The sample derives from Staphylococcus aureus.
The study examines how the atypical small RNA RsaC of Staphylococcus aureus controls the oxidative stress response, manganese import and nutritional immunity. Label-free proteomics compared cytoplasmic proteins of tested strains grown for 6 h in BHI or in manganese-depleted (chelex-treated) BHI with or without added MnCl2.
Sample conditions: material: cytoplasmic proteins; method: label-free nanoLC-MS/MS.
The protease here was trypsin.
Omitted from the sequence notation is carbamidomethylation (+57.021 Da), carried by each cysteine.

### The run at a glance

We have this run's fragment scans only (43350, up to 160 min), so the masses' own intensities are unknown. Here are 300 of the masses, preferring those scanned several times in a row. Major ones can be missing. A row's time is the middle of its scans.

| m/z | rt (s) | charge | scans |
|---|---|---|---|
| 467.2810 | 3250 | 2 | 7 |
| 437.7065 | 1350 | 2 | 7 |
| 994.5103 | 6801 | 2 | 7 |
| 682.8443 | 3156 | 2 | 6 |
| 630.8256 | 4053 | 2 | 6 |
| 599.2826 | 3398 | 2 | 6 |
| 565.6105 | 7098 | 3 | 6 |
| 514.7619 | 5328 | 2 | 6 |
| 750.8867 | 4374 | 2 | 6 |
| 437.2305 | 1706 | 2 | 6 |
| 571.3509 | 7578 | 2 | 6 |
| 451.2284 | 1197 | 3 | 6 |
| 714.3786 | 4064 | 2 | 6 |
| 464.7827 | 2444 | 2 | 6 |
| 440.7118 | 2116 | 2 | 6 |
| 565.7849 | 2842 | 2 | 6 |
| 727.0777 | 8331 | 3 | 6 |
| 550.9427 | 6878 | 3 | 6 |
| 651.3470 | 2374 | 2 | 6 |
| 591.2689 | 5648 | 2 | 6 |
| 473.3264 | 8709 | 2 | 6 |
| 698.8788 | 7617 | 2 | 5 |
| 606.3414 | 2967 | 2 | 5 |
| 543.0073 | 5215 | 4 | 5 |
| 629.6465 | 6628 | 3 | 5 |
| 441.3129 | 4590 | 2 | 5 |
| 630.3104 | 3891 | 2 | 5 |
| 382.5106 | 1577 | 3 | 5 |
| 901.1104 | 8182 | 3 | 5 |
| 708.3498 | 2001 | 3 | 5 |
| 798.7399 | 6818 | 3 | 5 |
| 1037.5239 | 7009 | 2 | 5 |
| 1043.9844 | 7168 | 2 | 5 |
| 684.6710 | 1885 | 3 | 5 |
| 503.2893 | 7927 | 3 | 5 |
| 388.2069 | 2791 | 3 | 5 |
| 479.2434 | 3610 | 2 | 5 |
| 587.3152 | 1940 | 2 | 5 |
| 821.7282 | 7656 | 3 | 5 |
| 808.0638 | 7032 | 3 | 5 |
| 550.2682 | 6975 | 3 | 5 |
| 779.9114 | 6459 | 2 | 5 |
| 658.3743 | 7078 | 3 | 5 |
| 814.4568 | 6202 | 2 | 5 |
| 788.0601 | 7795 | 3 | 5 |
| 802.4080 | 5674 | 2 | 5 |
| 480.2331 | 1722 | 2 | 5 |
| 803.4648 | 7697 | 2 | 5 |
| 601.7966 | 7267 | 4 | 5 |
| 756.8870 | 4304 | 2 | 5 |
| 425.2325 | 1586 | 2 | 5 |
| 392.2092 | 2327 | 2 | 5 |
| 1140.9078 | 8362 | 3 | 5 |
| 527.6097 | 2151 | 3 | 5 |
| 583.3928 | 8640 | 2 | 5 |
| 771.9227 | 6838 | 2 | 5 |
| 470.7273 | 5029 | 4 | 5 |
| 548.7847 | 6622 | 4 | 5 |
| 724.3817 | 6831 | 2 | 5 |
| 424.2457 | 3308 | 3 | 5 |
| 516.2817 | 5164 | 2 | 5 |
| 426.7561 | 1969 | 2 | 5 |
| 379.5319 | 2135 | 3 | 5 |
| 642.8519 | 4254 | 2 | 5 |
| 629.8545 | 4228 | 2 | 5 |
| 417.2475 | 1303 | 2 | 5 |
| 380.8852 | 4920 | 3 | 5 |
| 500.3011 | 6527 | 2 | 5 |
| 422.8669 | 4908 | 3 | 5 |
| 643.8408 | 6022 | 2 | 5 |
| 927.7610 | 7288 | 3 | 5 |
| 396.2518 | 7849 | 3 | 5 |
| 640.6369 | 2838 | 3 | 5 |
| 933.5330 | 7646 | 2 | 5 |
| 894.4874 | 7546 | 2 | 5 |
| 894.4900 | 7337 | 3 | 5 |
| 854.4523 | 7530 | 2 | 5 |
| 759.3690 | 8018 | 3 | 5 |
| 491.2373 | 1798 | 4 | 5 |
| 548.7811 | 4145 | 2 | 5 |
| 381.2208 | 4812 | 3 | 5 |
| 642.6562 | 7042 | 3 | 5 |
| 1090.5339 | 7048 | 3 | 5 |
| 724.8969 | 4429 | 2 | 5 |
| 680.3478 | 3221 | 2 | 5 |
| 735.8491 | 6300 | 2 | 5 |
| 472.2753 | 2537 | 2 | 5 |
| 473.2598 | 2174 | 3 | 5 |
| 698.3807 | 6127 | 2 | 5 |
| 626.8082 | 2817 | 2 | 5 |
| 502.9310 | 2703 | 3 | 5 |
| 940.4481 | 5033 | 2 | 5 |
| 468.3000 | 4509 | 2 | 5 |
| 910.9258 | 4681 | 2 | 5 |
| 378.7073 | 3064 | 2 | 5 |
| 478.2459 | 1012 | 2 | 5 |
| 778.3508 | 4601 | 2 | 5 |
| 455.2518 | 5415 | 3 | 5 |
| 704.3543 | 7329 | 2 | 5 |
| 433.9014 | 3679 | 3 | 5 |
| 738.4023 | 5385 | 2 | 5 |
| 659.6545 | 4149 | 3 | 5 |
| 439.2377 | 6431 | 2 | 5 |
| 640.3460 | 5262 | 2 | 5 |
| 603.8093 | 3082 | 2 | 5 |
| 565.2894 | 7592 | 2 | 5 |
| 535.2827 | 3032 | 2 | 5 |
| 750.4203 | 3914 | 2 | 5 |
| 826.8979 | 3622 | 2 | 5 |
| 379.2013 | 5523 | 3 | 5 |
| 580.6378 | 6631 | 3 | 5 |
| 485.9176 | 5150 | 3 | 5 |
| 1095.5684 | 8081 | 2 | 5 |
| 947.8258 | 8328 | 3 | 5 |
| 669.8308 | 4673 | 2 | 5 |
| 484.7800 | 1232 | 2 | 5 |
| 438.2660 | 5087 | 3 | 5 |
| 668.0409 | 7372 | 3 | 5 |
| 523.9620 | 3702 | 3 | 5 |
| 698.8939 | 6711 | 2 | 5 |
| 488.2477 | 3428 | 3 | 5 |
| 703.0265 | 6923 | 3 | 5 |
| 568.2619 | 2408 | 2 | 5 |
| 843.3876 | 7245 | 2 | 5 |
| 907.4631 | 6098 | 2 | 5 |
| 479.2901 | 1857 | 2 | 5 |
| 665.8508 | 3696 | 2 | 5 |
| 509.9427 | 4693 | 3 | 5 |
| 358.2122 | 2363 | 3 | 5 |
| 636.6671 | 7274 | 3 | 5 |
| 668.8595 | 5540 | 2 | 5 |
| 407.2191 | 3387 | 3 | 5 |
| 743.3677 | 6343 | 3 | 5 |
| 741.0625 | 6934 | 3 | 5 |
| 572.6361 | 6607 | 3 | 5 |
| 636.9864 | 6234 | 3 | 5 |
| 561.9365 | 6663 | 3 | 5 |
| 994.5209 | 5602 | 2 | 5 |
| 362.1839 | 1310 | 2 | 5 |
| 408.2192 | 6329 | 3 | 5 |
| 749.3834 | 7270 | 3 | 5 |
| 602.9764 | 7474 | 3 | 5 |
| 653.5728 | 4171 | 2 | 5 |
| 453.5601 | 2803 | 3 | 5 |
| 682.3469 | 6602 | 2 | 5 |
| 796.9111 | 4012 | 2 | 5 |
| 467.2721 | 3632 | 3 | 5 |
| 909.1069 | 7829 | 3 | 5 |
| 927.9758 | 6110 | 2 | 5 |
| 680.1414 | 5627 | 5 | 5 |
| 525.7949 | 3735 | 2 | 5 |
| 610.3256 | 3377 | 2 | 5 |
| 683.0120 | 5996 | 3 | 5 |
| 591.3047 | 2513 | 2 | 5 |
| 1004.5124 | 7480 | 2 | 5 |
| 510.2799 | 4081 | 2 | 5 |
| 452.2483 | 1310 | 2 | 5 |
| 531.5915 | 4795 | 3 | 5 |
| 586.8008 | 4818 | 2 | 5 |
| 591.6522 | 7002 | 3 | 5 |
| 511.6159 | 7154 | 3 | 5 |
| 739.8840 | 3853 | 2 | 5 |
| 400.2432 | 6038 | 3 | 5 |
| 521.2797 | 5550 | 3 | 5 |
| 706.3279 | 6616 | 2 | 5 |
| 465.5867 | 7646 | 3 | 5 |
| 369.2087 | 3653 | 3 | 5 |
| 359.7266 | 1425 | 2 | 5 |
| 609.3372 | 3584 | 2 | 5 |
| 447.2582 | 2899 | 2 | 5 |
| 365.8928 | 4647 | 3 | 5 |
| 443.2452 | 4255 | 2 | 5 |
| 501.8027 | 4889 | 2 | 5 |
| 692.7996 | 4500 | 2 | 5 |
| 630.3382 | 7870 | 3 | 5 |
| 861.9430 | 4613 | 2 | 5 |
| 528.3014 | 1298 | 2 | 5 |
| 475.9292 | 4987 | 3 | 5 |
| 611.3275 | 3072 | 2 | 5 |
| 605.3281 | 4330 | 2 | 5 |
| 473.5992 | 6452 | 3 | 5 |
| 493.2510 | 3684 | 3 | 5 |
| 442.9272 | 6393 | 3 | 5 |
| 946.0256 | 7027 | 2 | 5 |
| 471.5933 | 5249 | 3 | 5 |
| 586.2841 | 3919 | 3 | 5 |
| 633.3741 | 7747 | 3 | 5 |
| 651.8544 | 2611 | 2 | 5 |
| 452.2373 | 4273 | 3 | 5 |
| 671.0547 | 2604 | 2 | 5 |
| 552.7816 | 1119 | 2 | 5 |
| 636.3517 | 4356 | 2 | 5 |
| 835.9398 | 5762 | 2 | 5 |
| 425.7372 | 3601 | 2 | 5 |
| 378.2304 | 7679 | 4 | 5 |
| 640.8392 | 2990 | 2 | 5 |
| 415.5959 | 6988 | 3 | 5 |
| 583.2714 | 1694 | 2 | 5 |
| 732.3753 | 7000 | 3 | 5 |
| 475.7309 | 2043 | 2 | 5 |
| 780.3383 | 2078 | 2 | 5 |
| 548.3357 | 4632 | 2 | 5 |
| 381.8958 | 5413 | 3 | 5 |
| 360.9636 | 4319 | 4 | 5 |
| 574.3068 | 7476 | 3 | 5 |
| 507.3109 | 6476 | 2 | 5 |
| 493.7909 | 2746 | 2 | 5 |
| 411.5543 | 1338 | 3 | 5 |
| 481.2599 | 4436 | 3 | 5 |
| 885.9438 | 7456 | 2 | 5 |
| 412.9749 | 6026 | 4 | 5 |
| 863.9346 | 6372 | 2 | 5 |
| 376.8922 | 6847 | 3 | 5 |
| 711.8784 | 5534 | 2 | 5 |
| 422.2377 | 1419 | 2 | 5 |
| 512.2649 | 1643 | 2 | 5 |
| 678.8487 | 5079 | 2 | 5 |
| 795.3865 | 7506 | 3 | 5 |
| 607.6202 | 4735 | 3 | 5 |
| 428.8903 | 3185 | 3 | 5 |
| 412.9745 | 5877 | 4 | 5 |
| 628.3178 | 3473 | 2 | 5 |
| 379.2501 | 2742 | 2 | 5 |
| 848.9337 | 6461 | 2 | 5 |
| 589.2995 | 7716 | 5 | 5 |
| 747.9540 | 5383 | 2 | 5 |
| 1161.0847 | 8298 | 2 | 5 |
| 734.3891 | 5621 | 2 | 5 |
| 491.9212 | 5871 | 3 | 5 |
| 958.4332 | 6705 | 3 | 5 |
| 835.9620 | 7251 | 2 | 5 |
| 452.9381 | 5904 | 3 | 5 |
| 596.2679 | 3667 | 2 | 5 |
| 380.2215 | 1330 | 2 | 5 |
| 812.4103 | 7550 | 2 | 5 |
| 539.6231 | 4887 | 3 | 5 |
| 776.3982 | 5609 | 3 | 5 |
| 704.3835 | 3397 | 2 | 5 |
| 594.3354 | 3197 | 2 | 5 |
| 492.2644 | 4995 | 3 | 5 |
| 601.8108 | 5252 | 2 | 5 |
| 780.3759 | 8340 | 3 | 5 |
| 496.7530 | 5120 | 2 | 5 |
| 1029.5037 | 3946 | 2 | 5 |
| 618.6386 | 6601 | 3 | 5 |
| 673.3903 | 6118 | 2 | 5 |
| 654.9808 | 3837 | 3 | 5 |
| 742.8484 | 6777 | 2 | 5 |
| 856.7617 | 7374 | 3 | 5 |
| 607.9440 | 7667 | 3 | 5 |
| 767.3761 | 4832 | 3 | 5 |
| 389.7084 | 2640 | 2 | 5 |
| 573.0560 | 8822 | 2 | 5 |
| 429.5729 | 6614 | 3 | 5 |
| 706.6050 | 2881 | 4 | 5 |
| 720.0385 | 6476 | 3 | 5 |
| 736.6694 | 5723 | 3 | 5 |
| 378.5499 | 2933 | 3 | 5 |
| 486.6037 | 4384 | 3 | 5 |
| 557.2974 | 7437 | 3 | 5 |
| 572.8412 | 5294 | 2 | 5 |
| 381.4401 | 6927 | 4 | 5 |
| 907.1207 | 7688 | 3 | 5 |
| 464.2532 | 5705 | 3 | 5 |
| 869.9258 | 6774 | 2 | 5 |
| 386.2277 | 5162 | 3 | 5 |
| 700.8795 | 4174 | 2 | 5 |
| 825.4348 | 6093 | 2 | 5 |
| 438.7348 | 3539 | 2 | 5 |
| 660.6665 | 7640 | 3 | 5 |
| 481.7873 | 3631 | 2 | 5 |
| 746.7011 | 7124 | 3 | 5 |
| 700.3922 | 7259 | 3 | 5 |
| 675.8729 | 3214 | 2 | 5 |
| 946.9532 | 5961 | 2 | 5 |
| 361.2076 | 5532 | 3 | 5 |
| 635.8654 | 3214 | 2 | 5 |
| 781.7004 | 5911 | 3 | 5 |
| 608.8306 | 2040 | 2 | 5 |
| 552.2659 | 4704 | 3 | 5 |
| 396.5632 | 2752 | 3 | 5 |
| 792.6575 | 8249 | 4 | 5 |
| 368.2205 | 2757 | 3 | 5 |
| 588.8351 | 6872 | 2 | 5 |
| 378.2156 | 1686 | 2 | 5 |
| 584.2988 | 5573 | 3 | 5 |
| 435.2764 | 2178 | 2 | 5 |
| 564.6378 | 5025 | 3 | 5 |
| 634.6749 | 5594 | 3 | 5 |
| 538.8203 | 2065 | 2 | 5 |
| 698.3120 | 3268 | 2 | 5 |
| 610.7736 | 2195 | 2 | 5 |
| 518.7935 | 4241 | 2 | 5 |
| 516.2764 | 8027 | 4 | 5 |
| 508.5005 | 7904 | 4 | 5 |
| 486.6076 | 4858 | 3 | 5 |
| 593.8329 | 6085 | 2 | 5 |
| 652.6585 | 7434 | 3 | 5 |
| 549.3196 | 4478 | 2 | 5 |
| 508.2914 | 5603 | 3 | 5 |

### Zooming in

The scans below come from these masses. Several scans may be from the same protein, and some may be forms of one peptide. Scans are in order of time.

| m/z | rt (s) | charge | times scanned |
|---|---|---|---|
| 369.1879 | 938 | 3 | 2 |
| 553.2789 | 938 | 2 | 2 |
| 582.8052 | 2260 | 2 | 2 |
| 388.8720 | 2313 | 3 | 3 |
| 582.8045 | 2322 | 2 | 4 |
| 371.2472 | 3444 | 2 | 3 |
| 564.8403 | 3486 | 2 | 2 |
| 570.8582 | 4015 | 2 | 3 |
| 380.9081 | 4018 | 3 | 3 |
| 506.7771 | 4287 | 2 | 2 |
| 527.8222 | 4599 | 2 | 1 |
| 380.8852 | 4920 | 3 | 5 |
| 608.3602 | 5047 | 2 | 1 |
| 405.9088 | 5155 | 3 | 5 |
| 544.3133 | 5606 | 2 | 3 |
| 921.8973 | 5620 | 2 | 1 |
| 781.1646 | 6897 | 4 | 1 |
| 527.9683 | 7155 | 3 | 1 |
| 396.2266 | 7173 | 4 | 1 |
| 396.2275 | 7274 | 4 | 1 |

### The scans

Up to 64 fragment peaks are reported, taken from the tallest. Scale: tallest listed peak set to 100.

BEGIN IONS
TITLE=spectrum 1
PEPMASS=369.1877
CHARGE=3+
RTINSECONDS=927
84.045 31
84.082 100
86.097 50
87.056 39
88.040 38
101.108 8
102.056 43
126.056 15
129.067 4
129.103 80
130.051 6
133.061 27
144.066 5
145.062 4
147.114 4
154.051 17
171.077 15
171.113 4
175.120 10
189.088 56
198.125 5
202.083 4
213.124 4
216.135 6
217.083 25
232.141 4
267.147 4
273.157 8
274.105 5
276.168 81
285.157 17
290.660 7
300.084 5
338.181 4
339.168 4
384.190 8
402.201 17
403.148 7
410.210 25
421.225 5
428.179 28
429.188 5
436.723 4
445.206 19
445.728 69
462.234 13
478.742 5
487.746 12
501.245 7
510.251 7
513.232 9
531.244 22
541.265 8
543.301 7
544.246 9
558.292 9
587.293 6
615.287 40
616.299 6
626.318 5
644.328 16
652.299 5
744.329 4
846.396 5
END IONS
Ions assigned: [(84.082, "imm K-17"), (86.097, "imm L/I"), (102.056, "imm E"), (87.056, "imm N"), (84.045, "imm E-18"), (133.061, "y1"), (531.244, "b5"), (445.206, "y4-17"), (402.201, "b4"), (644.328, "b6"), (462.234, "y4"), (513.232, "b5-18"), (558.292, "y5-17"), (273.157, "b3"), (101.108, "a1"), (384.190, "b4-18"), (403.148, "internal SGEE"), (216.135, "b2"), (198.125, "b2-18"), (421.225, "b8-18^2+"), (274.105, "internal SGE"), (478.742, "b9-17^2+"), (626.318, "b6-18")]
Top candidate: KSGEEIKSNN [secure]

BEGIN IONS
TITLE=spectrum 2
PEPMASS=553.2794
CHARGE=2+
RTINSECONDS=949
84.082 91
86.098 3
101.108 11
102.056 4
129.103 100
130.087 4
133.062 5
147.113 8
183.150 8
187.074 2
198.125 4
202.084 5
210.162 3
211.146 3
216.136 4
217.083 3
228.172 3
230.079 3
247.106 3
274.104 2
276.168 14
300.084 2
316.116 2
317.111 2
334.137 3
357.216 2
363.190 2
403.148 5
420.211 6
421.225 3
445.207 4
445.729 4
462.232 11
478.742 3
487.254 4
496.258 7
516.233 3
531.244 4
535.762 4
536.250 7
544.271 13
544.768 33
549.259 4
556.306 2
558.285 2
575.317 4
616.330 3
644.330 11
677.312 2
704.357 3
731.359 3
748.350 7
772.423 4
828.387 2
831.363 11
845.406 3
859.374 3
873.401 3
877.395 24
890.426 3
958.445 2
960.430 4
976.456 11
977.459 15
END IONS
The same neutral mass as scan 1, in a different charge state and at about the same time. Recurring here: that scan's b2, b5, b6, y1 and y4.
Ions assigned: [(84.082, "imm K-17"), (544.768, "prec-17^2+"), (977.459, "y9"), (544.271, "prec-18^2+"), (101.108, "a1"), (462.232, "y4"), (644.330, "b6"), (133.062, "y1"), (403.148, "internal SGEE"), (772.423, "b7"), (487.254, "b9^2+"), (216.136, "b2"), (102.056, "imm E"), (445.207, "y4-17"), (531.244, "b5"), (198.125, "b2-18"), (575.317, "y5"), (960.430, "y9-17"), (890.426, "y8"), (334.137, "y3"), (873.401, "y8-17"), (616.330, "a6"), (421.225, "b8-18^2+"), (86.098, "imm L/I"), (247.106, "y2"), (704.357, "y6"), (230.079, "y2-17"), (478.742, "b9-17^2+"), (558.285, "y5-17"), (317.111, "y3-17"), (274.104, "internal SGE"), (316.116, "internal GEE")]
Top candidate: KSGEEIKSNN [secure]

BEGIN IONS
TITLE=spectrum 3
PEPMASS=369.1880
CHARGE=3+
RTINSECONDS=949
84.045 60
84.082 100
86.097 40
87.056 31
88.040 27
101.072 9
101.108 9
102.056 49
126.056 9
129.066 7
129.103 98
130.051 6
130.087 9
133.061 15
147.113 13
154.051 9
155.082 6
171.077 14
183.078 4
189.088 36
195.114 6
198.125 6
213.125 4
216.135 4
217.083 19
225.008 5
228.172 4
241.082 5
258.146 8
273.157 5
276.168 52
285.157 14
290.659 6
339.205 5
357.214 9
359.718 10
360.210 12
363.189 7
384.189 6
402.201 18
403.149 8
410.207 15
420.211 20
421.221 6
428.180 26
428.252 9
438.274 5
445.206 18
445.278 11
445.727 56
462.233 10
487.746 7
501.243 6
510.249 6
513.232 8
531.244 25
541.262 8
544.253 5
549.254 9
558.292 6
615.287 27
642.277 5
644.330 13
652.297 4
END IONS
The same precursor as scan 1 and at about the same time. Recurring here: that scan's b2, b3, b4, b5, b6, y1 and y4.
Ions assigned: [(84.082, "imm K-17"), (84.045, "imm E-18"), (102.056, "imm E"), (86.097, "imm L/I"), (87.056, "imm N"), (531.244, "b5"), (402.201, "b4"), (445.206, "y4-17"), (133.061, "y1"), (644.330, "b6"), (462.233, "y4"), (101.108, "a1"), (513.232, "b5-18"), (363.189, "prec-18^3+"), (558.292, "y5-17"), (198.125, "b2-18"), (384.189, "b4-18"), (273.157, "b3"), (216.135, "b2")]
Top candidate: KSGEEIKSNN [secure]

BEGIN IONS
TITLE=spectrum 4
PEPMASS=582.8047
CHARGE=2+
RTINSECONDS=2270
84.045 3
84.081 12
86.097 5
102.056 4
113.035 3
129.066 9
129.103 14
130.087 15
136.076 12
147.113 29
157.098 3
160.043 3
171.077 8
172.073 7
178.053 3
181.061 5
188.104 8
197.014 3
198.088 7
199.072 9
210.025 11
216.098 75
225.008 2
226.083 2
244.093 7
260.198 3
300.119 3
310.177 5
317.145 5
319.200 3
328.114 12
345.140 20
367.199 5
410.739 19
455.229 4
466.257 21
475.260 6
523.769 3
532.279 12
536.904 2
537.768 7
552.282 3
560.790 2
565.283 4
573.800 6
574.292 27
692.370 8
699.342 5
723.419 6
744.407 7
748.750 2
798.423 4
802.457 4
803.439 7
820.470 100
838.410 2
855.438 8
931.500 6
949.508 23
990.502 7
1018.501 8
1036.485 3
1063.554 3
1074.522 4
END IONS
Ions assigned: [(820.470, "y7"), (216.098, "b2"), (147.113, "y1"), (574.292, "prec-17^2+"), (949.508, "y8"), (345.140, "b3"), (410.739, "y7^2+"), (130.087, "y1-17"), (129.103, "y1-18"), (328.114, "b3-17"), (84.081, "imm K-17"), (532.279, "y9^2+"), (136.076, "imm Y"), (199.072, "b2-17"), (1018.501, "b9"), (855.438, "b8"), (188.104, "a2"), (244.093, "internal NE"), (990.502, "a9"), (803.439, "y7-17"), (198.088, "b2-18"), (931.500, "y8-18"), (573.800, "prec-18^2+"), (475.260, "y8^2+"), (723.419, "y6"), (367.199, "y3"), (310.177, "y2"), (317.145, "a3"), (699.342, "b6"), (802.457, "y7-18"), (798.423, "b7"), (102.056, "imm E"), (84.045, "imm E-18"), (523.769, "y9-17^2+"), (1063.554, "y9"), (157.098, "internal VG"), (838.410, "b8-17"), (226.083, "internal NE-18")]
Top candidate: TNEPTRVGYK [secure]

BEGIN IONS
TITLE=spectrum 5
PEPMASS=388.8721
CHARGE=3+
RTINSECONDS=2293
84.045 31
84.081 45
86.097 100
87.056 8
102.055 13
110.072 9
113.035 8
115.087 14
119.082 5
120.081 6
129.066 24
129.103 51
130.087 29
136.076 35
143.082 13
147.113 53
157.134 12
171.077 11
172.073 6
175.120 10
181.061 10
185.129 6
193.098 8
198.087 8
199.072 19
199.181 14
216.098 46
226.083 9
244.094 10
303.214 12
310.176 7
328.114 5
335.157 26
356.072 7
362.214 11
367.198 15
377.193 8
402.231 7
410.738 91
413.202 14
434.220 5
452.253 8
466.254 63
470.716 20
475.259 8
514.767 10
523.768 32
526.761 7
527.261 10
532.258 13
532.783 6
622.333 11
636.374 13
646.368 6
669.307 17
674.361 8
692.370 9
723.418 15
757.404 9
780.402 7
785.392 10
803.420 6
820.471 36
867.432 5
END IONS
Same neutral mass as scan 4, at another charge and at about the same time. The peaks in common include that scan's b2, y1, y2, y3, y6, y7, y7^2+ and y8^2+.
Ions assigned: [(410.738, "y7^2+"), (466.254, "y8-18^2+"), (147.113, "y1"), (129.103, "y1-18"), (216.098, "b2"), (84.081, "imm K-17"), (820.471, "y7"), (136.076, "imm Y"), (523.768, "y9-17^2+"), (84.045, "imm E-18"), (130.087, "y1-17"), (199.072, "b2-17"), (723.418, "y6"), (367.198, "y3"), (102.055, "imm E"), (362.214, "y6^2+"), (244.094, "internal NE"), (226.083, "internal NE-18"), (87.056, "imm N"), (475.259, "y8^2+"), (674.361, "internal PTRVGY"), (198.087, "b2-18"), (310.176, "y2"), (780.402, "b7-18"), (328.114, "b3-17")]
Top candidate: TNEPTRVGYK [secure]

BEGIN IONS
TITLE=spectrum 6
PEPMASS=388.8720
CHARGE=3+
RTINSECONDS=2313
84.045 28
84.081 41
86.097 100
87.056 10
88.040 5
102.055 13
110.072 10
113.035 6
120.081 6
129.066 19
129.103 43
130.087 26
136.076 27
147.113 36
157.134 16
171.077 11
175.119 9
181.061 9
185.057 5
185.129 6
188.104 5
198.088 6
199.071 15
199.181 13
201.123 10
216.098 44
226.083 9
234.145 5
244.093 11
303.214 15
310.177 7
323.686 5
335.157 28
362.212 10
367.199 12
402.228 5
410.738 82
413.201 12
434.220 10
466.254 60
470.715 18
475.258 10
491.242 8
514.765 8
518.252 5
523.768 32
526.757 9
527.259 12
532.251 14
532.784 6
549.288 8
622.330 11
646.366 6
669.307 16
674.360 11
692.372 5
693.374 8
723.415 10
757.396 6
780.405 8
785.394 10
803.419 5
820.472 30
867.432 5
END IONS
Same precursor as scan 5 and at about the same time. The peaks in common include scan 5's y1, y2, y3, y6, y6^2+, y7, y7^2+ and y8^2+.
Ions assigned: [(410.738, "y7^2+"), (466.254, "y8-18^2+"), (216.098, "b2"), (129.103, "y1-18"), (84.081, "imm K-17"), (147.113, "y1"), (523.768, "y9-17^2+"), (820.472, "y7"), (84.045, "imm E-18"), (136.076, "imm Y"), (130.087, "y1-17"), (199.071, "b2-17"), (102.055, "imm E"), (367.199, "y3"), (244.093, "internal NE"), (674.360, "internal PTRVGY"), (723.415, "y6"), (362.212, "y6^2+"), (87.056, "imm N"), (475.258, "y8^2+"), (226.083, "internal NE-18"), (780.405, "b7-18"), (310.177, "y2"), (198.088, "b2-18"), (188.104, "a2"), (402.228, "y7-17^2+")]
Top candidate: TNEPTRVGYK [secure]

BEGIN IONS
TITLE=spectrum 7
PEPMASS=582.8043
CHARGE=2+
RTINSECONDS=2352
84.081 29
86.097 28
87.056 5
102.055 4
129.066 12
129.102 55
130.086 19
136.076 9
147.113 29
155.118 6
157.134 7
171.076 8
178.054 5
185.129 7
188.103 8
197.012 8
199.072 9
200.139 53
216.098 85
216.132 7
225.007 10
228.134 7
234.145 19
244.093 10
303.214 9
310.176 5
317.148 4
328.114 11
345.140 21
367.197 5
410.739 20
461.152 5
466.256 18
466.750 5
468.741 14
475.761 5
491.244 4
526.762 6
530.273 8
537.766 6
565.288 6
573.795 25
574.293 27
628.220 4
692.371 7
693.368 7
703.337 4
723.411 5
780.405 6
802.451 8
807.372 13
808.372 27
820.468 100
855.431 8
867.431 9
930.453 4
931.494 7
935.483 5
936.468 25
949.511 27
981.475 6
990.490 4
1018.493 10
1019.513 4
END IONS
Same neutral mass as scan 6, at another charge. Shared peaks include scan 6's b2, y1, y2, y3, y6, y7 and y7^2+.
Ions assigned: [(820.468, "y7"), (216.098, "b2"), (129.102, "y1-18"), (84.081, "imm K-17"), (147.113, "y1"), (949.511, "y8"), (574.293, "prec-17^2+"), (573.795, "prec-18^2+"), (345.140, "b3"), (410.739, "y7^2+"), (130.086, "y1-17"), (466.256, "y8-18^2+"), (328.114, "b3-17"), (244.093, "internal NE"), (1018.493, "b9"), (199.072, "b2-17"), (136.076, "imm Y"), (802.451, "y7-18"), (188.103, "a2"), (855.431, "b8"), (931.494, "y8-18"), (780.405, "b7-18"), (367.197, "y3"), (723.411, "y6"), (87.056, "imm N"), (310.176, "y2"), (102.055, "imm E"), (317.148, "a3")]
Top candidate: TNEPTRVGYK [secure]

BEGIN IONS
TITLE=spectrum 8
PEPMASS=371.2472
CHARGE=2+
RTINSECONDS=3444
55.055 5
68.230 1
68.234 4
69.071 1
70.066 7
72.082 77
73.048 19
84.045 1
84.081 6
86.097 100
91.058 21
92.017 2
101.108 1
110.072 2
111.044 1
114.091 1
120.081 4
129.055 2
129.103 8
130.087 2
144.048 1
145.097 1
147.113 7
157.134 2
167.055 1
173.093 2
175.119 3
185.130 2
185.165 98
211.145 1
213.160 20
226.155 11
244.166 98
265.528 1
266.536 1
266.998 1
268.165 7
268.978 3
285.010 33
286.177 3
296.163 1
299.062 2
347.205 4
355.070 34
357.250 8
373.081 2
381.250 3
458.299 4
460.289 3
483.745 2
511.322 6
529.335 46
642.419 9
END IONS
Ions assigned: [(86.097, "imm L/I"), (185.165, "a2"), (244.166, "y2"), (72.082, "imm V"), (529.335, "y5"), (213.160, "b2"), (226.155, "y2-18"), (642.419, "y6"), (129.103, "y1-18"), (357.250, "y3"), (147.113, "y1"), (70.066, "imm P"), (268.165, "internal IAT-18"), (511.322, "y5-18"), (84.081, "imm K-17"), (458.299, "y4"), (286.177, "internal IAT"), (157.134, "internal IA-28"), (185.130, "internal IA"), (173.093, "internal AT"), (130.087, "y1-17"), (101.108, "imm K"), (211.145, "internal LP"), (145.097, "internal AT-28")]
Top candidate: VIATLPK [secure]

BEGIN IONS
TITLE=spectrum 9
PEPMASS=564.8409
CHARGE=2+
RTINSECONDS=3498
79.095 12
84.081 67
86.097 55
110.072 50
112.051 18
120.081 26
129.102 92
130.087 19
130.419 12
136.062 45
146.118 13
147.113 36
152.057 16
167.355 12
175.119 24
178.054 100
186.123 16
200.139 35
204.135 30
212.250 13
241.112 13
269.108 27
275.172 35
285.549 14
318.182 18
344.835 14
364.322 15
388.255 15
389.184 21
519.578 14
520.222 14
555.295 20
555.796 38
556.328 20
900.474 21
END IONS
Ions assigned: [(129.102, "y1-18"), (84.081, "imm K-17"), (86.097, "imm L/I"), (147.113, "y1"), (275.172, "y3"), (204.135, "y2"), (556.328, "prec-17^2+"), (130.087, "y1-17"), (186.123, "b2"), (388.255, "y4")]
Top candidate: KGDNVKVIAGK [probable]

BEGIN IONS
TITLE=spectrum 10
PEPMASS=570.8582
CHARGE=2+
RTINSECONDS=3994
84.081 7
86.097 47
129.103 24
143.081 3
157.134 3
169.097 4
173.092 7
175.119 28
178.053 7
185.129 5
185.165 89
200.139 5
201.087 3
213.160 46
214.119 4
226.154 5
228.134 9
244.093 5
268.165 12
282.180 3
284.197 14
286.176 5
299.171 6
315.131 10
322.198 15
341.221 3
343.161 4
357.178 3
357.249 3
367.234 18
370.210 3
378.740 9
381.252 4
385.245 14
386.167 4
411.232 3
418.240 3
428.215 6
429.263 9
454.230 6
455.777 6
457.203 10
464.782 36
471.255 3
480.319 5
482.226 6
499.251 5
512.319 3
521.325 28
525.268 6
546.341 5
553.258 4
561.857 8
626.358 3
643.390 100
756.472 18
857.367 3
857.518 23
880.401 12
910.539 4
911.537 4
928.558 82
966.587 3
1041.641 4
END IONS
Against scan 8, this peptide measures about 399.22 Da heavier. Recurring here: scan 8's b2. Shifted by that mass: that scan's y1 to 546.341 (y4 here), y2 to 643.390 (y5 here), y3 to 756.472 (y6 here), y4 to 857.518 (y7 here), y5 to 928.558 (y8 here).
Ions assigned: [(643.390, "y5"), (185.165, "a2"), (928.558, "y8"), (86.097, "imm L/I"), (213.160, "b2"), (464.782, "y8^2+"), (521.325, "y9^2+"), (175.119, "y1"), (857.518, "y7"), (367.234, "b4-18"), (756.472, "y6"), (322.198, "y5^2+"), (284.197, "b3"), (385.245, "b4"), (268.165, "internal IAT-18"), (378.740, "y6^2+"), (429.263, "y7^2+"), (561.857, "prec-18^2+"), (84.081, "imm K-17"), (173.092, "internal AT"), (455.777, "y8-18^2+"), (185.129, "internal IA"), (480.319, "b5-18"), (286.176, "internal IAT"), (226.154, "internal PK"), (546.341, "y4"), (911.537, "y8-17"), (910.539, "y8-18"), (1041.641, "y9"), (512.319, "y9-18^2+"), (357.249, "a4"), (626.358, "y5-17"), (157.134, "internal IA-28"), (418.240, "y3")]
Top candidate: VIATLPKKDR [secure]

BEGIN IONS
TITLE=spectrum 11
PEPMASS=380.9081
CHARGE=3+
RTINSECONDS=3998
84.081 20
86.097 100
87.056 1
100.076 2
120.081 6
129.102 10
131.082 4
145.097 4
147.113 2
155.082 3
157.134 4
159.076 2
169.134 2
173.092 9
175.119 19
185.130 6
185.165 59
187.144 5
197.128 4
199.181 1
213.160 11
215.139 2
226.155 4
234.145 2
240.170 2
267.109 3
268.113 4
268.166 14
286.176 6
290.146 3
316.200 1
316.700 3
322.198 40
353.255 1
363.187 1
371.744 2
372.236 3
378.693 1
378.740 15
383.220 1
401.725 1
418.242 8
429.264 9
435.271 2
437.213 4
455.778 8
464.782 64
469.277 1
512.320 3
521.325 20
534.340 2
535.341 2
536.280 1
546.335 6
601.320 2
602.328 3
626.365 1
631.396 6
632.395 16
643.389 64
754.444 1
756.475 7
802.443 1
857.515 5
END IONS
Same neutral mass as scan 10, at another charge and at about the same time. Shared peaks include scan 10's y5, y5^2+, y6, y6^2+, y7, y7^2+, y8^2+ and y9^2+.
Ions assigned: [(86.097, "imm L/I"), (464.782, "y8^2+"), (643.389, "y5"), (185.165, "a2"), (322.198, "y5^2+"), (521.325, "y9^2+"), (84.081, "imm K-17"), (175.119, "y1"), (378.740, "y6^2+"), (268.166, "internal IAT-18"), (213.160, "b2"), (429.264, "y7^2+"), (173.092, "internal AT"), (455.778, "y8-18^2+"), (418.242, "y3"), (756.475, "y6"), (546.335, "y4"), (286.176, "internal IAT"), (185.130, "internal IA"), (857.515, "y7"), (187.144, "internal TL-28"), (226.155, "internal PK"), (157.134, "internal IA-28"), (145.097, "internal AT-28"), (197.128, "internal TL-18"), (290.146, "y2"), (512.320, "y9-18^2+"), (155.082, "internal AT-18"), (215.139, "internal TL"), (626.365, "y5-17"), (469.277, "internal PKKD")]
Top candidate: VIATLPKKDR [secure]

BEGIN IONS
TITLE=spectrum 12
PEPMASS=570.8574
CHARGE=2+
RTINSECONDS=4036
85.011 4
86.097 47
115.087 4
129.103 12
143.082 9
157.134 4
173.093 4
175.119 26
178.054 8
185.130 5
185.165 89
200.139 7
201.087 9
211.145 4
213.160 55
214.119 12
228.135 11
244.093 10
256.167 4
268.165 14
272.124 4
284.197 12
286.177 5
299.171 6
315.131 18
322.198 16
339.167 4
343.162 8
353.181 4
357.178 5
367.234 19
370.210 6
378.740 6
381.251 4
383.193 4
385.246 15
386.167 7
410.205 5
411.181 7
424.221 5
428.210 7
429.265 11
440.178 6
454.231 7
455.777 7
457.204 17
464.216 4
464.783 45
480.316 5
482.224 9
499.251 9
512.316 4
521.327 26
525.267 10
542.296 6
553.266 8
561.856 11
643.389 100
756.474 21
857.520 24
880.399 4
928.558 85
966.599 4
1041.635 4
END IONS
Same precursor as scan 10. Recurring here: scan 10's y6, y6^2+, y7, y7^2+, y8, y8^2+, y9 and y9^2+.
Ions assigned: [(643.389, "y5"), (185.165, "a2"), (928.558, "y8"), (213.160, "b2"), (86.097, "imm L/I"), (464.783, "y8^2+"), (521.327, "y9^2+"), (175.119, "y1"), (857.520, "y7"), (756.474, "y6"), (367.234, "b4-18"), (322.198, "y5^2+"), (385.246, "b4"), (268.165, "internal IAT-18"), (284.197, "b3"), (429.265, "y7^2+"), (561.856, "prec-18^2+"), (455.777, "y8-18^2+"), (378.740, "y6^2+"), (480.316, "b5-18"), (286.177, "internal IAT"), (185.130, "internal IA"), (157.134, "internal IA-28"), (211.145, "internal LP"), (512.316, "y9-18^2+"), (966.599, "b9"), (173.093, "internal AT"), (1041.635, "y9")]
Top candidate: VIATLPKKDR [secure]

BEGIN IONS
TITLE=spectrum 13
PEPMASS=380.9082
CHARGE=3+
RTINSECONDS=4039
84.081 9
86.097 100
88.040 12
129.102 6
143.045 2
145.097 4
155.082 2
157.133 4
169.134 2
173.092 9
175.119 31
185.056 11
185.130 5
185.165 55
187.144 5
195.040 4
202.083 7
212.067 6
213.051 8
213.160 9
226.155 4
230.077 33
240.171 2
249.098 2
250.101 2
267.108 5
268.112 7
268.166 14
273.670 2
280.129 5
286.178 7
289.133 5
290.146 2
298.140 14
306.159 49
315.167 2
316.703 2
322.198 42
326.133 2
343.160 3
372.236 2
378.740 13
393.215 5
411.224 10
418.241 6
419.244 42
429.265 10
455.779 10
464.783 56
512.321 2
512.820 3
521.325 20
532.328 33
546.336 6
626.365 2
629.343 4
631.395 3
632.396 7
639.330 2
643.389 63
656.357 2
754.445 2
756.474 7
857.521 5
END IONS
Same precursor as scan 11. Recurring here: that scan's y5, y5^2+, y6, y6^2+, y7, y7^2+, y8^2+ and y9^2+.
Ions assigned: [(86.097, "imm L/I"), (643.389, "y5"), (464.783, "y8^2+"), (185.165, "a2"), (322.198, "y5^2+"), (175.119, "y1"), (521.325, "y9^2+"), (268.166, "internal IAT-18"), (378.740, "y6^2+"), (88.040, "imm D"), (455.779, "y8-18^2+"), (429.265, "y7^2+"), (173.092, "internal AT"), (84.081, "imm K-17"), (213.160, "b2"), (286.178, "internal IAT"), (756.474, "y6"), (418.241, "y3"), (546.336, "y4"), (857.521, "y7"), (185.130, "internal IA"), (226.155, "internal PK"), (157.133, "internal IA-28"), (145.097, "internal AT-28"), (512.820, "y9-18^2+ isotope"), (155.082, "internal AT-18"), (626.365, "y5-17"), (512.321, "y9-18^2+"), (290.146, "y2"), (273.670, "y4^2+")]
Top candidate: VIATLPKKDR [secure]

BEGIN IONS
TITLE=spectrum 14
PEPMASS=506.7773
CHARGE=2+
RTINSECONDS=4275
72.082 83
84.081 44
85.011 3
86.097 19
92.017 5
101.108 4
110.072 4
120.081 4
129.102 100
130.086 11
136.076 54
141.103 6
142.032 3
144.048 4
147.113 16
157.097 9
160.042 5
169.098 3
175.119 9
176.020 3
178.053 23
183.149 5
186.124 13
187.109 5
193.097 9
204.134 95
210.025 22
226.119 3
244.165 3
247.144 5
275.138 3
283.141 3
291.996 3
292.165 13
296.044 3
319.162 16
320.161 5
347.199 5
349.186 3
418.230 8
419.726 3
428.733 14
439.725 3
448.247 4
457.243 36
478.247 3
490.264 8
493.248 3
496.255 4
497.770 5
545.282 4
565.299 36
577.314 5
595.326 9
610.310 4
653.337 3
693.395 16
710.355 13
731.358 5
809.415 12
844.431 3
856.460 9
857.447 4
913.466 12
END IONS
Ions assigned: [(129.102, "a2"), (204.134, "y2"), (72.082, "imm V"), (136.076, "imm Y"), (84.081, "imm K-17"), (457.243, "y8^2+"), (565.299, "y5"), (147.113, "y1"), (693.395, "y6"), (319.162, "y3"), (428.733, "y7^2+"), (292.165, "a3"), (186.124, "y2-18"), (809.415, "b7"), (130.086, "y1-17"), (595.326, "b5"), (157.097, "b2"), (856.460, "y7"), (490.264, "internal KFVD"), (418.230, "y4"), (347.199, "y6^2+"), (320.161, "b3"), (497.770, "prec-18^2+"), (577.314, "b5-18"), (247.144, "internal FV"), (187.109, "y2-17"), (496.255, "internal GYKF"), (120.081, "imm F"), (101.108, "imm K"), (349.186, "internal GYK"), (419.726, "y7-18^2+")]
Top candidate: VGYKFVDGK [secure]

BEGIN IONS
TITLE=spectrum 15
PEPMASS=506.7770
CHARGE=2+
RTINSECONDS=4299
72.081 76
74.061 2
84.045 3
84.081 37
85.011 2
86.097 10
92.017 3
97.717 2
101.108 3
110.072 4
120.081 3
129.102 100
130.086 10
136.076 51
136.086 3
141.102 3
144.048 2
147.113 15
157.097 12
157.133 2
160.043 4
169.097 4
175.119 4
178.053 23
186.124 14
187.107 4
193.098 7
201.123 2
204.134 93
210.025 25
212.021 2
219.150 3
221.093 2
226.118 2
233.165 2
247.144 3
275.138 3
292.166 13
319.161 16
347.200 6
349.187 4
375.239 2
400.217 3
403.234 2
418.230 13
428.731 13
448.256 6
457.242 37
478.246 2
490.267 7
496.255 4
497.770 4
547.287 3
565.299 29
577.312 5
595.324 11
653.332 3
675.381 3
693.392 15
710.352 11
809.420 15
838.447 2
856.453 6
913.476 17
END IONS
Same precursor as scan 14 and at about the same time. Recurring here: that scan's y3, y4, y5, y6, y6^2+, y7, y7^2+ and y8^2+.
Ions assigned: [(129.102, "a2"), (204.134, "y2"), (72.081, "imm V"), (136.076, "imm Y"), (84.081, "imm K-17"), (457.242, "y8^2+"), (565.299, "y5"), (913.476, "y8"), (319.161, "y3"), (809.420, "b7"), (693.392, "y6"), (147.113, "y1"), (186.124, "y2-18"), (292.166, "a3"), (428.731, "y7^2+"), (418.230, "y4"), (157.097, "b2"), (595.324, "b5"), (130.086, "y1-17"), (490.267, "internal KFVD"), (193.098, "internal GY-28"), (856.453, "y7"), (448.256, "b4"), (347.200, "y6^2+"), (577.312, "b5-18"), (349.187, "internal GYK"), (497.770, "prec-18^2+"), (187.107, "y2-17"), (496.255, "internal GYKF"), (247.144, "internal FV"), (675.381, "y6-18"), (120.081, "imm F"), (400.217, "y4-18"), (547.287, "y5-18"), (101.108, "imm K"), (219.150, "internal FV-28"), (221.093, "internal GY"), (375.239, "internal KFV"), (838.447, "y7-18")]
Top candidate: VGYKFVDGK [secure]

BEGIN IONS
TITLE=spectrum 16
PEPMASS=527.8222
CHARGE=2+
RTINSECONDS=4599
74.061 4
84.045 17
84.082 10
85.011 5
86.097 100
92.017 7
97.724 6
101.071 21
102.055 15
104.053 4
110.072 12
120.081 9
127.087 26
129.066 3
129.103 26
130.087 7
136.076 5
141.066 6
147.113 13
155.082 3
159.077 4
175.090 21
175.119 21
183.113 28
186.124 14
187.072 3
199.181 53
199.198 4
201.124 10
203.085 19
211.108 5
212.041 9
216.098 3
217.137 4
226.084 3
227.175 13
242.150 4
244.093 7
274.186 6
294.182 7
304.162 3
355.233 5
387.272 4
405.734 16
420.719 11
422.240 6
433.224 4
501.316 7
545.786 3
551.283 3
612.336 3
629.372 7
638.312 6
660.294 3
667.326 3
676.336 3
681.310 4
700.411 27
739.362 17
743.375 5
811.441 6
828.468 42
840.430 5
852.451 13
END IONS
Ions assigned: [(86.097, "imm L/I"), (199.181, "a2"), (828.468, "y7"), (700.411, "y6"), (101.071, "imm Q"), (175.119, "y1"), (84.045, "imm Q-17"), (227.175, "b2"), (629.372, "y5"), (501.316, "y4"), (811.441, "y7-17"), (274.186, "y2"), (355.233, "b3"), (387.272, "y3"), (612.336, "y5-17")]
Top candidate: LIQAQNLVR [uncertain]; or LIQAQNIVR [uncertain]
Leucine and isoleucine cannot be told apart here.
Probably co-isolated: AMITSEGAFK [z=2] - y1 147.113, b2 203.085, y2 294.182, y4 422.240, y5 551.283, y6 638.312, y7 739.362, y8 852.451

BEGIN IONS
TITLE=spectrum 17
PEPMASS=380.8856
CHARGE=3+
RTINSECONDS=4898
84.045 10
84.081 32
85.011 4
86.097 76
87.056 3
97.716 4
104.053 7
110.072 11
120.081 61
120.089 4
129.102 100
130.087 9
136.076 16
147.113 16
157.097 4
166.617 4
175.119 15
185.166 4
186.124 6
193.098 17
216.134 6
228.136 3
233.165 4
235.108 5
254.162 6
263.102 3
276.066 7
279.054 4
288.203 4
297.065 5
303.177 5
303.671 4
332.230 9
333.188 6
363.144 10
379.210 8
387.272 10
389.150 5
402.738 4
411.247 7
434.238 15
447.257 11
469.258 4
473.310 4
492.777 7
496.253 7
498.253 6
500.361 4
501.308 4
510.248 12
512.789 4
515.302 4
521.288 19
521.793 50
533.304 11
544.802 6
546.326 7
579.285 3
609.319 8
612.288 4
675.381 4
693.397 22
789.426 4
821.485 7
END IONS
Relative to scan 14, the neutral mass is about 128.09 Da heavier. Shared peaks include scan 14's b2 and y1. Moved by the same mass: that scan's y2 to 332.230 (y3 here), y3 to 447.257 (y4 here), y4 to 546.326 (y5 here), y5 to 693.397 (y6 here), y6 to 821.485 (y7 here).
Ions assigned: [(129.102, "a2"), (120.081, "imm F"), (84.081, "imm K-17"), (693.397, "y6"), (521.288, "y9^2+"), (147.113, "y1"), (136.076, "imm Y"), (447.257, "y4"), (332.230, "y3"), (130.087, "y1-17"), (411.247, "y7^2+"), (546.326, "y5"), (821.485, "y7"), (496.253, "internal GYKF"), (492.777, "y8^2+"), (186.124, "internal GK"), (157.097, "b2"), (402.738, "y7-17^2+"), (675.381, "y6-18"), (166.617, "y3^2+")]
Top candidate: VGYKFVDGKK [secure]

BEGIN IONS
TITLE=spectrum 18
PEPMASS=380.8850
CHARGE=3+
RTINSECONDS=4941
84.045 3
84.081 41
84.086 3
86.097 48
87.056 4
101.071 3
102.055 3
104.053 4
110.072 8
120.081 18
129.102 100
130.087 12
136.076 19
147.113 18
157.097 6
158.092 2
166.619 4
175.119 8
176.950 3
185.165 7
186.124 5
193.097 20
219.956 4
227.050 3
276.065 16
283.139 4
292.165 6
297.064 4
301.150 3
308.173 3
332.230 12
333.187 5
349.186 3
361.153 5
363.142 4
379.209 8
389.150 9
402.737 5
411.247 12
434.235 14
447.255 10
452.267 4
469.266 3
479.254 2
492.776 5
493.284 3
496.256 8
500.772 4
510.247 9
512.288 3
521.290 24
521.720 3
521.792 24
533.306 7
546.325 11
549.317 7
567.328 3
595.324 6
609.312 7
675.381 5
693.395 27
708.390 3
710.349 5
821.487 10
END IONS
Same precursor as scan 17. The peaks in common include that scan's y3^2+, y4, y5, y6, y7, y7^2+, y8^2+ and y9^2+.
Ions assigned: [(129.102, "a2"), (84.081, "imm K-17"), (693.395, "y6"), (521.792, "y9^2+ isotope"), (521.290, "y9^2+"), (136.076, "imm Y"), (120.081, "imm F"), (147.113, "y1"), (411.247, "y7^2+"), (332.230, "y3"), (130.087, "y1-17"), (546.325, "y5"), (821.487, "y7"), (447.255, "y4"), (496.256, "internal GYKF"), (292.165, "a3"), (157.097, "b2"), (595.324, "b5"), (186.124, "internal GK"), (492.776, "y8^2+"), (675.381, "y6-18"), (402.737, "y7-17^2+"), (166.619, "y3^2+"), (512.288, "y9-18^2+"), (301.150, "internal DGK"), (567.328, "a5"), (349.186, "internal GYK")]
Top candidate: VGYKFVDGKK [secure]

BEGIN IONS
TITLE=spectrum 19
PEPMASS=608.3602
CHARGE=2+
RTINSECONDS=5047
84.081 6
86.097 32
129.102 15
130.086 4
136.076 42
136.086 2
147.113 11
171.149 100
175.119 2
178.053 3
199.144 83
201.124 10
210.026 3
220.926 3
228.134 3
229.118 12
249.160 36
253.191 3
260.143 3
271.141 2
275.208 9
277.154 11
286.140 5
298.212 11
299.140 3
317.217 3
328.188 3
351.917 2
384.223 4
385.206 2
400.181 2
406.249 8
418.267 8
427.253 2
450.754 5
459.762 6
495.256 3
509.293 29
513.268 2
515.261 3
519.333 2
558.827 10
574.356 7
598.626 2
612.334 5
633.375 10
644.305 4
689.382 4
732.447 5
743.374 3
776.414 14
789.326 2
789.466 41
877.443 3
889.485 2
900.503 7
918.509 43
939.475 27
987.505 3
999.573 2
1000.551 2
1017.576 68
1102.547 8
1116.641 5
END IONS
Ions assigned: [(171.149, "a2"), (199.144, "b2"), (1017.576, "y9"), (918.509, "y8"), (789.466, "y7"), (86.097, "imm L/I"), (509.293, "y9^2+"), (129.102, "y1-18"), (229.118, "internal VE"), (298.212, "b3"), (147.113, "y1"), (558.827, "y10^2+"), (201.124, "internal VE-28"), (633.375, "y5"), (275.208, "y2"), (406.249, "y3"), (900.503, "y8-18"), (84.081, "imm K-17"), (459.762, "y8^2+"), (450.754, "y8-18^2+"), (732.447, "y6"), (286.140, "internal VEG"), (1116.641, "y10"), (384.223, "internal GVNI"), (130.086, "y1-17"), (328.188, "internal VVE"), (260.143, "internal MK"), (228.134, "internal NI"), (271.141, "internal GVN"), (519.333, "y4"), (999.573, "y9-18"), (385.206, "internal VVEG"), (400.181, "internal EGVN"), (427.253, "b4"), (1000.551, "y9-17")]
Top candidate: VVVEGVNIMKK [secure]

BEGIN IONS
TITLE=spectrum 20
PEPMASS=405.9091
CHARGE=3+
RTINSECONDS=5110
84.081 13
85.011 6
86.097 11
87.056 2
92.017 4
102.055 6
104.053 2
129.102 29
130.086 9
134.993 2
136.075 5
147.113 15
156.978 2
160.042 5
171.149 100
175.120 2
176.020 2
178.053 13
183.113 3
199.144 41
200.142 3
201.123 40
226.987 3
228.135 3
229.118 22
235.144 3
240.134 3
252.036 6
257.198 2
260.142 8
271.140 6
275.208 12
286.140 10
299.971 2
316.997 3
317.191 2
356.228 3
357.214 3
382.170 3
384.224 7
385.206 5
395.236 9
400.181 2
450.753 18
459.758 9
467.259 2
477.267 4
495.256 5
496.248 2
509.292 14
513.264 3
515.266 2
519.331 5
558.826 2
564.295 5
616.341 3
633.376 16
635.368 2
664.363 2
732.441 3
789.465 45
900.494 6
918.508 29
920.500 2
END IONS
Same neutral mass as scan 19, at another charge. Shared peaks include that scan's y4, y5, y6, y7, y8, y8^2+, y9^2+ and y10^2+.
Ions assigned: [(171.149, "a2"), (789.465, "y7"), (199.144, "b2"), (201.123, "internal VE-28"), (129.102, "y1-18"), (918.508, "y8"), (229.118, "internal VE"), (450.753, "y8-18^2+"), (633.376, "y5"), (147.113, "y1"), (509.292, "y9^2+"), (84.081, "imm K-17"), (275.208, "y2"), (86.097, "imm L/I"), (286.140, "internal VEG"), (459.758, "y8^2+"), (395.236, "y7^2+"), (130.086, "y1-17"), (260.142, "internal MK"), (384.224, "internal GVNI"), (102.055, "imm E"), (900.494, "y8-18"), (271.140, "internal GVN"), (385.206, "internal VVEG"), (519.331, "y4"), (228.135, "internal NI"), (200.142, "internal NI-28"), (732.441, "y6"), (87.056, "imm N"), (558.826, "y10^2+"), (317.191, "y5^2+"), (257.198, "y2-18"), (400.181, "internal EGVN"), (104.053, "imm M")]
Top candidate: VVVEGVNIMKK [secure]

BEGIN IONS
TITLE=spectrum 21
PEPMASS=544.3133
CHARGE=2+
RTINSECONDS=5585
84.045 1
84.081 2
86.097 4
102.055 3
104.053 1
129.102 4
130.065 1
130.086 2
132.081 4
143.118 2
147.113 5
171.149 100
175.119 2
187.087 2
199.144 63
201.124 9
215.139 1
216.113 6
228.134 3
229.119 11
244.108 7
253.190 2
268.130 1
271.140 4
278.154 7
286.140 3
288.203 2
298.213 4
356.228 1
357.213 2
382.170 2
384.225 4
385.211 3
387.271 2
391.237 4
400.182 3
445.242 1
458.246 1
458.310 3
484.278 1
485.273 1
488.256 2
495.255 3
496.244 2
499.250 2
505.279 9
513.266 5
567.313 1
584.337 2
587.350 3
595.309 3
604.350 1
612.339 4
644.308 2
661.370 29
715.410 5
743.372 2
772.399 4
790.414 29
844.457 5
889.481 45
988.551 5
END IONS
Relative to scan 20, this peptide measures about 128.09 Da lighter. Recurring here: that scan's b2 and y1. Shifted by that mass: that scan's y4 to 391.237 (y3 here), y5 to 505.279 (y4 here), y6 to 604.350 (y5 here), y7 to 661.370 (y6 here), y8 to 790.414 (y7 here).
Ions assigned: [(171.149, "a2"), (199.144, "b2"), (889.481, "y8"), (790.414, "y7"), (661.370, "y6"), (229.119, "internal VE"), (201.124, "internal VE-28"), (505.279, "y4"), (278.154, "y2"), (147.113, "y1"), (988.551, "y9"), (298.213, "b3"), (772.399, "y7-18"), (271.140, "internal GVN"), (384.225, "internal GVNI"), (391.237, "y3"), (86.097, "imm L/I"), (129.102, "y1-18"), (286.140, "internal VEG"), (228.134, "internal NI"), (102.055, "imm E"), (400.182, "internal EGVN"), (385.211, "internal VVEG"), (84.081, "imm K-17"), (130.086, "y1-17"), (488.256, "y4-17"), (445.242, "y8^2+"), (484.278, "b5"), (604.350, "y5"), (104.053, "imm M"), (84.045, "imm E-18"), (268.130, "internal VEG-18"), (458.246, "internal VNIM")]
Top candidate: VVVEGVNIMK [secure]

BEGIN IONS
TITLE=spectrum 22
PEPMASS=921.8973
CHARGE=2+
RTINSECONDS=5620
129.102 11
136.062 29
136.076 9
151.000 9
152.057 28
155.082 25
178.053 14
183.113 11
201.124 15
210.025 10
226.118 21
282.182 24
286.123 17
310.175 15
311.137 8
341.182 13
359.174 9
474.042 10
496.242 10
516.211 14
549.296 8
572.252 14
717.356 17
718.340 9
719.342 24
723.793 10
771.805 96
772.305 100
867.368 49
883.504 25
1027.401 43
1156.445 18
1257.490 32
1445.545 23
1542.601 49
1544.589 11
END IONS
Ions assigned: nothing assigned
Top candidate: unknown
Some peaks fit a peptide that may have been co-isolated: ISVPGMTECPNCGEYK [z=2] - b2 201.124, y2 310.175, y4 496.242, y7 867.368, y8 1027.401, y9 1156.445, y10 1257.490, y12 1445.545, y13 1542.601

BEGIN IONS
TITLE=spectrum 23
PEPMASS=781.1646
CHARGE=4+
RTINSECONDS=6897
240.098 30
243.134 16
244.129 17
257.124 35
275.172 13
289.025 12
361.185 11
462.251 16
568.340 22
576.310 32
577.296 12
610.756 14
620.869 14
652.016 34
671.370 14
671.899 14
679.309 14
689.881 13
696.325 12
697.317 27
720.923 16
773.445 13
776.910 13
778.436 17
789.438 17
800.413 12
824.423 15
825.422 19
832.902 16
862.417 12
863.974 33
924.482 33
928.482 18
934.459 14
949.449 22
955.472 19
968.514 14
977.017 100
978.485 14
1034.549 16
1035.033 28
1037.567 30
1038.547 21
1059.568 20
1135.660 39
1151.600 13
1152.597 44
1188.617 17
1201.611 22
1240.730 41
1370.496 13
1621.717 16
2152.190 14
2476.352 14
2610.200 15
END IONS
Ions assigned: nothing assigned
Top candidate: not identified

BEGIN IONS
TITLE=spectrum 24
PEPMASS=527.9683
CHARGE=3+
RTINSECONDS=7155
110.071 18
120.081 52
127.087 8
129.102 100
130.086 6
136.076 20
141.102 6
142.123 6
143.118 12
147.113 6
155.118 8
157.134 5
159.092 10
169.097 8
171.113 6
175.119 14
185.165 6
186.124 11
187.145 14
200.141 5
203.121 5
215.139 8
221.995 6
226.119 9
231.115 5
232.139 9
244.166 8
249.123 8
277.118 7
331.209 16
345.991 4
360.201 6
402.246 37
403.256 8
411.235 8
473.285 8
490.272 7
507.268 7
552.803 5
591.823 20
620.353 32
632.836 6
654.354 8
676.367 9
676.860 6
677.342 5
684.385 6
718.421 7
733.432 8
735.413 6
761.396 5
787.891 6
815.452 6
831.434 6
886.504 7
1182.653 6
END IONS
Ions assigned: [(120.081, "imm F"), (620.353, "y5"), (591.823, "y10^2+"), (110.071, "imm H"), (187.145, "a2"), (175.119, "y1"), (244.166, "a3"), (215.139, "b2"), (733.432, "y6"), (490.272, "y13^3+"), (507.268, "y4"), (831.434, "b8-18"), (684.385, "y12^2+"), (1182.653, "y10")]
Top candidate: LTGKPNTHILNFAR [probable]

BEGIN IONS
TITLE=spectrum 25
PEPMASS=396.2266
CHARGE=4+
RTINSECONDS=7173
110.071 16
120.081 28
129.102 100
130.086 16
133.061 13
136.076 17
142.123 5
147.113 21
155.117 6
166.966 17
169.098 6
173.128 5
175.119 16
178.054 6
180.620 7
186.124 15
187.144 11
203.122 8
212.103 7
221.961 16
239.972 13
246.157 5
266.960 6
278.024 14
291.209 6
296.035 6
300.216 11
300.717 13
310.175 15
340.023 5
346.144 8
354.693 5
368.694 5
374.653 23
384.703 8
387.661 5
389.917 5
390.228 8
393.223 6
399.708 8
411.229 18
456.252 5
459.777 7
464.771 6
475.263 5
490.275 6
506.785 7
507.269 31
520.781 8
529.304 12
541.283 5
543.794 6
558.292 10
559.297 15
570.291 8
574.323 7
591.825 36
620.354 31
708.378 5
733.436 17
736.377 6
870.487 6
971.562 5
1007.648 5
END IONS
Same neutral mass as scan 24, at another charge and at about the same time. The peaks in common include scan 24's y1, y4, y5, y6, y10^2+ and y13^3+.
Ions assigned: [(591.825, "y10^2+"), (620.354, "y5"), (507.269, "y4"), (120.081, "imm F"), (733.436, "y6"), (175.119, "y1"), (110.071, "imm H"), (187.144, "a2"), (393.223, "y3"), (490.275, "y13^3+"), (246.157, "y2")]
Top candidate: LTGKPNTHILNFAR [secure]

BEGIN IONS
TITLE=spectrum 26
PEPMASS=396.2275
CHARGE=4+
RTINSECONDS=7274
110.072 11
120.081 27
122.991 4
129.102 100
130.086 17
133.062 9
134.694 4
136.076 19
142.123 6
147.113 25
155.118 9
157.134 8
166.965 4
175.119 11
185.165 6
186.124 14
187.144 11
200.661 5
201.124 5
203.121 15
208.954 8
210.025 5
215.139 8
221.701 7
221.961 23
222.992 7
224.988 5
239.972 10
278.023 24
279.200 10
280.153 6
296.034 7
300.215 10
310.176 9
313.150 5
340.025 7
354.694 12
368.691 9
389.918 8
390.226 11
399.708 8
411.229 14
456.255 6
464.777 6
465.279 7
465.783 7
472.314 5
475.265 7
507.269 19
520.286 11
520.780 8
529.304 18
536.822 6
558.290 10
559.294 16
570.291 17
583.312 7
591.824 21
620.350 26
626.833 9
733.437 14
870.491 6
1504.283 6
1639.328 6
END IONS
Same neutral mass as scan 24, in a different charge state, but 2 min later. Shared peaks include scan 24's b2, y1, y4, y5, y6 and y10^2+.
Ions assigned: [(120.081, "imm F"), (620.350, "y5"), (591.824, "y10^2+"), (507.269, "y4"), (733.437, "y6"), (187.144, "a2"), (110.072, "imm H"), (175.119, "y1"), (215.139, "b2"), (583.312, "y10-17^2+"), (465.279, "internal THIL"), (870.491, "y7"), (313.150, "internal PNT")]
Top candidate: LTGKPNTHILNFAR [secure]

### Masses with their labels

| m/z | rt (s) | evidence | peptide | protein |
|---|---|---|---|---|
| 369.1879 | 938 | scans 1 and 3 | KSGEEIKSNN | rplX |
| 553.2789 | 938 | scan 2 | KSGEEIKSNN | rplX |
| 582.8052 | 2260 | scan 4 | TNEPTRVGYK | rplX |
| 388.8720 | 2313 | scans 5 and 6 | TNEPTRVGYK | rplX |
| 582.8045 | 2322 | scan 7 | TNEPTRVGYK | rplX |
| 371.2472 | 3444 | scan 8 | VIATLPK | rplX |
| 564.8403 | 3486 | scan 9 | KGDNVKVIAGK | rplX |
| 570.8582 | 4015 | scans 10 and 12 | VIATLPKKDR | rplX |
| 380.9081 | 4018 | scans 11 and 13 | VIATLPKKDR | rplX |
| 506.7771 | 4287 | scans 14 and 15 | VGYKFVDGK | rplX |
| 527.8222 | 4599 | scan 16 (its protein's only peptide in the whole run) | LIQAQNLVR (I or L uncertain) | fib (rests on one peptide) |
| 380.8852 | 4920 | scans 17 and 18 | VGYKFVDGKK | rplX |
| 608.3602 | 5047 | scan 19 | VVVEGVNIMKK | rplX |
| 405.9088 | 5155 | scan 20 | VVVEGVNIMKK | rplX |
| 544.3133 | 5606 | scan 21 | VVVEGVNIMK | rplX |
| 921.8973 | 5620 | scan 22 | unlabelled | - |
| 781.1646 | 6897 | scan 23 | unlabelled | - |
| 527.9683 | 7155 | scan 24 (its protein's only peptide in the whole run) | LTGKPNTHILNFAR | pflA (rests on one peptide) |
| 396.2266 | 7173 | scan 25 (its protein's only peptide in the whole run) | LTGKPNTHILNFAR | pflA (rests on one peptide) |
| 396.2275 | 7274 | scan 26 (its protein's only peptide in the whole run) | LTGKPNTHILNFAR | pflA (rests on one peptide) |

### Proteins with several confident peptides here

- Scans 1, 2, 3, 4, 5, 6, 7, 8, 9, 10, 11, 12, 13, 14, 15, 17, 18, 19, 20 and 21: 9 peptides of Large ribosomal subunit protein uL24 (rplX, P60734). These scans cover residues 5-15, 23-43, 75-90 and 96-105 of its 105 residues.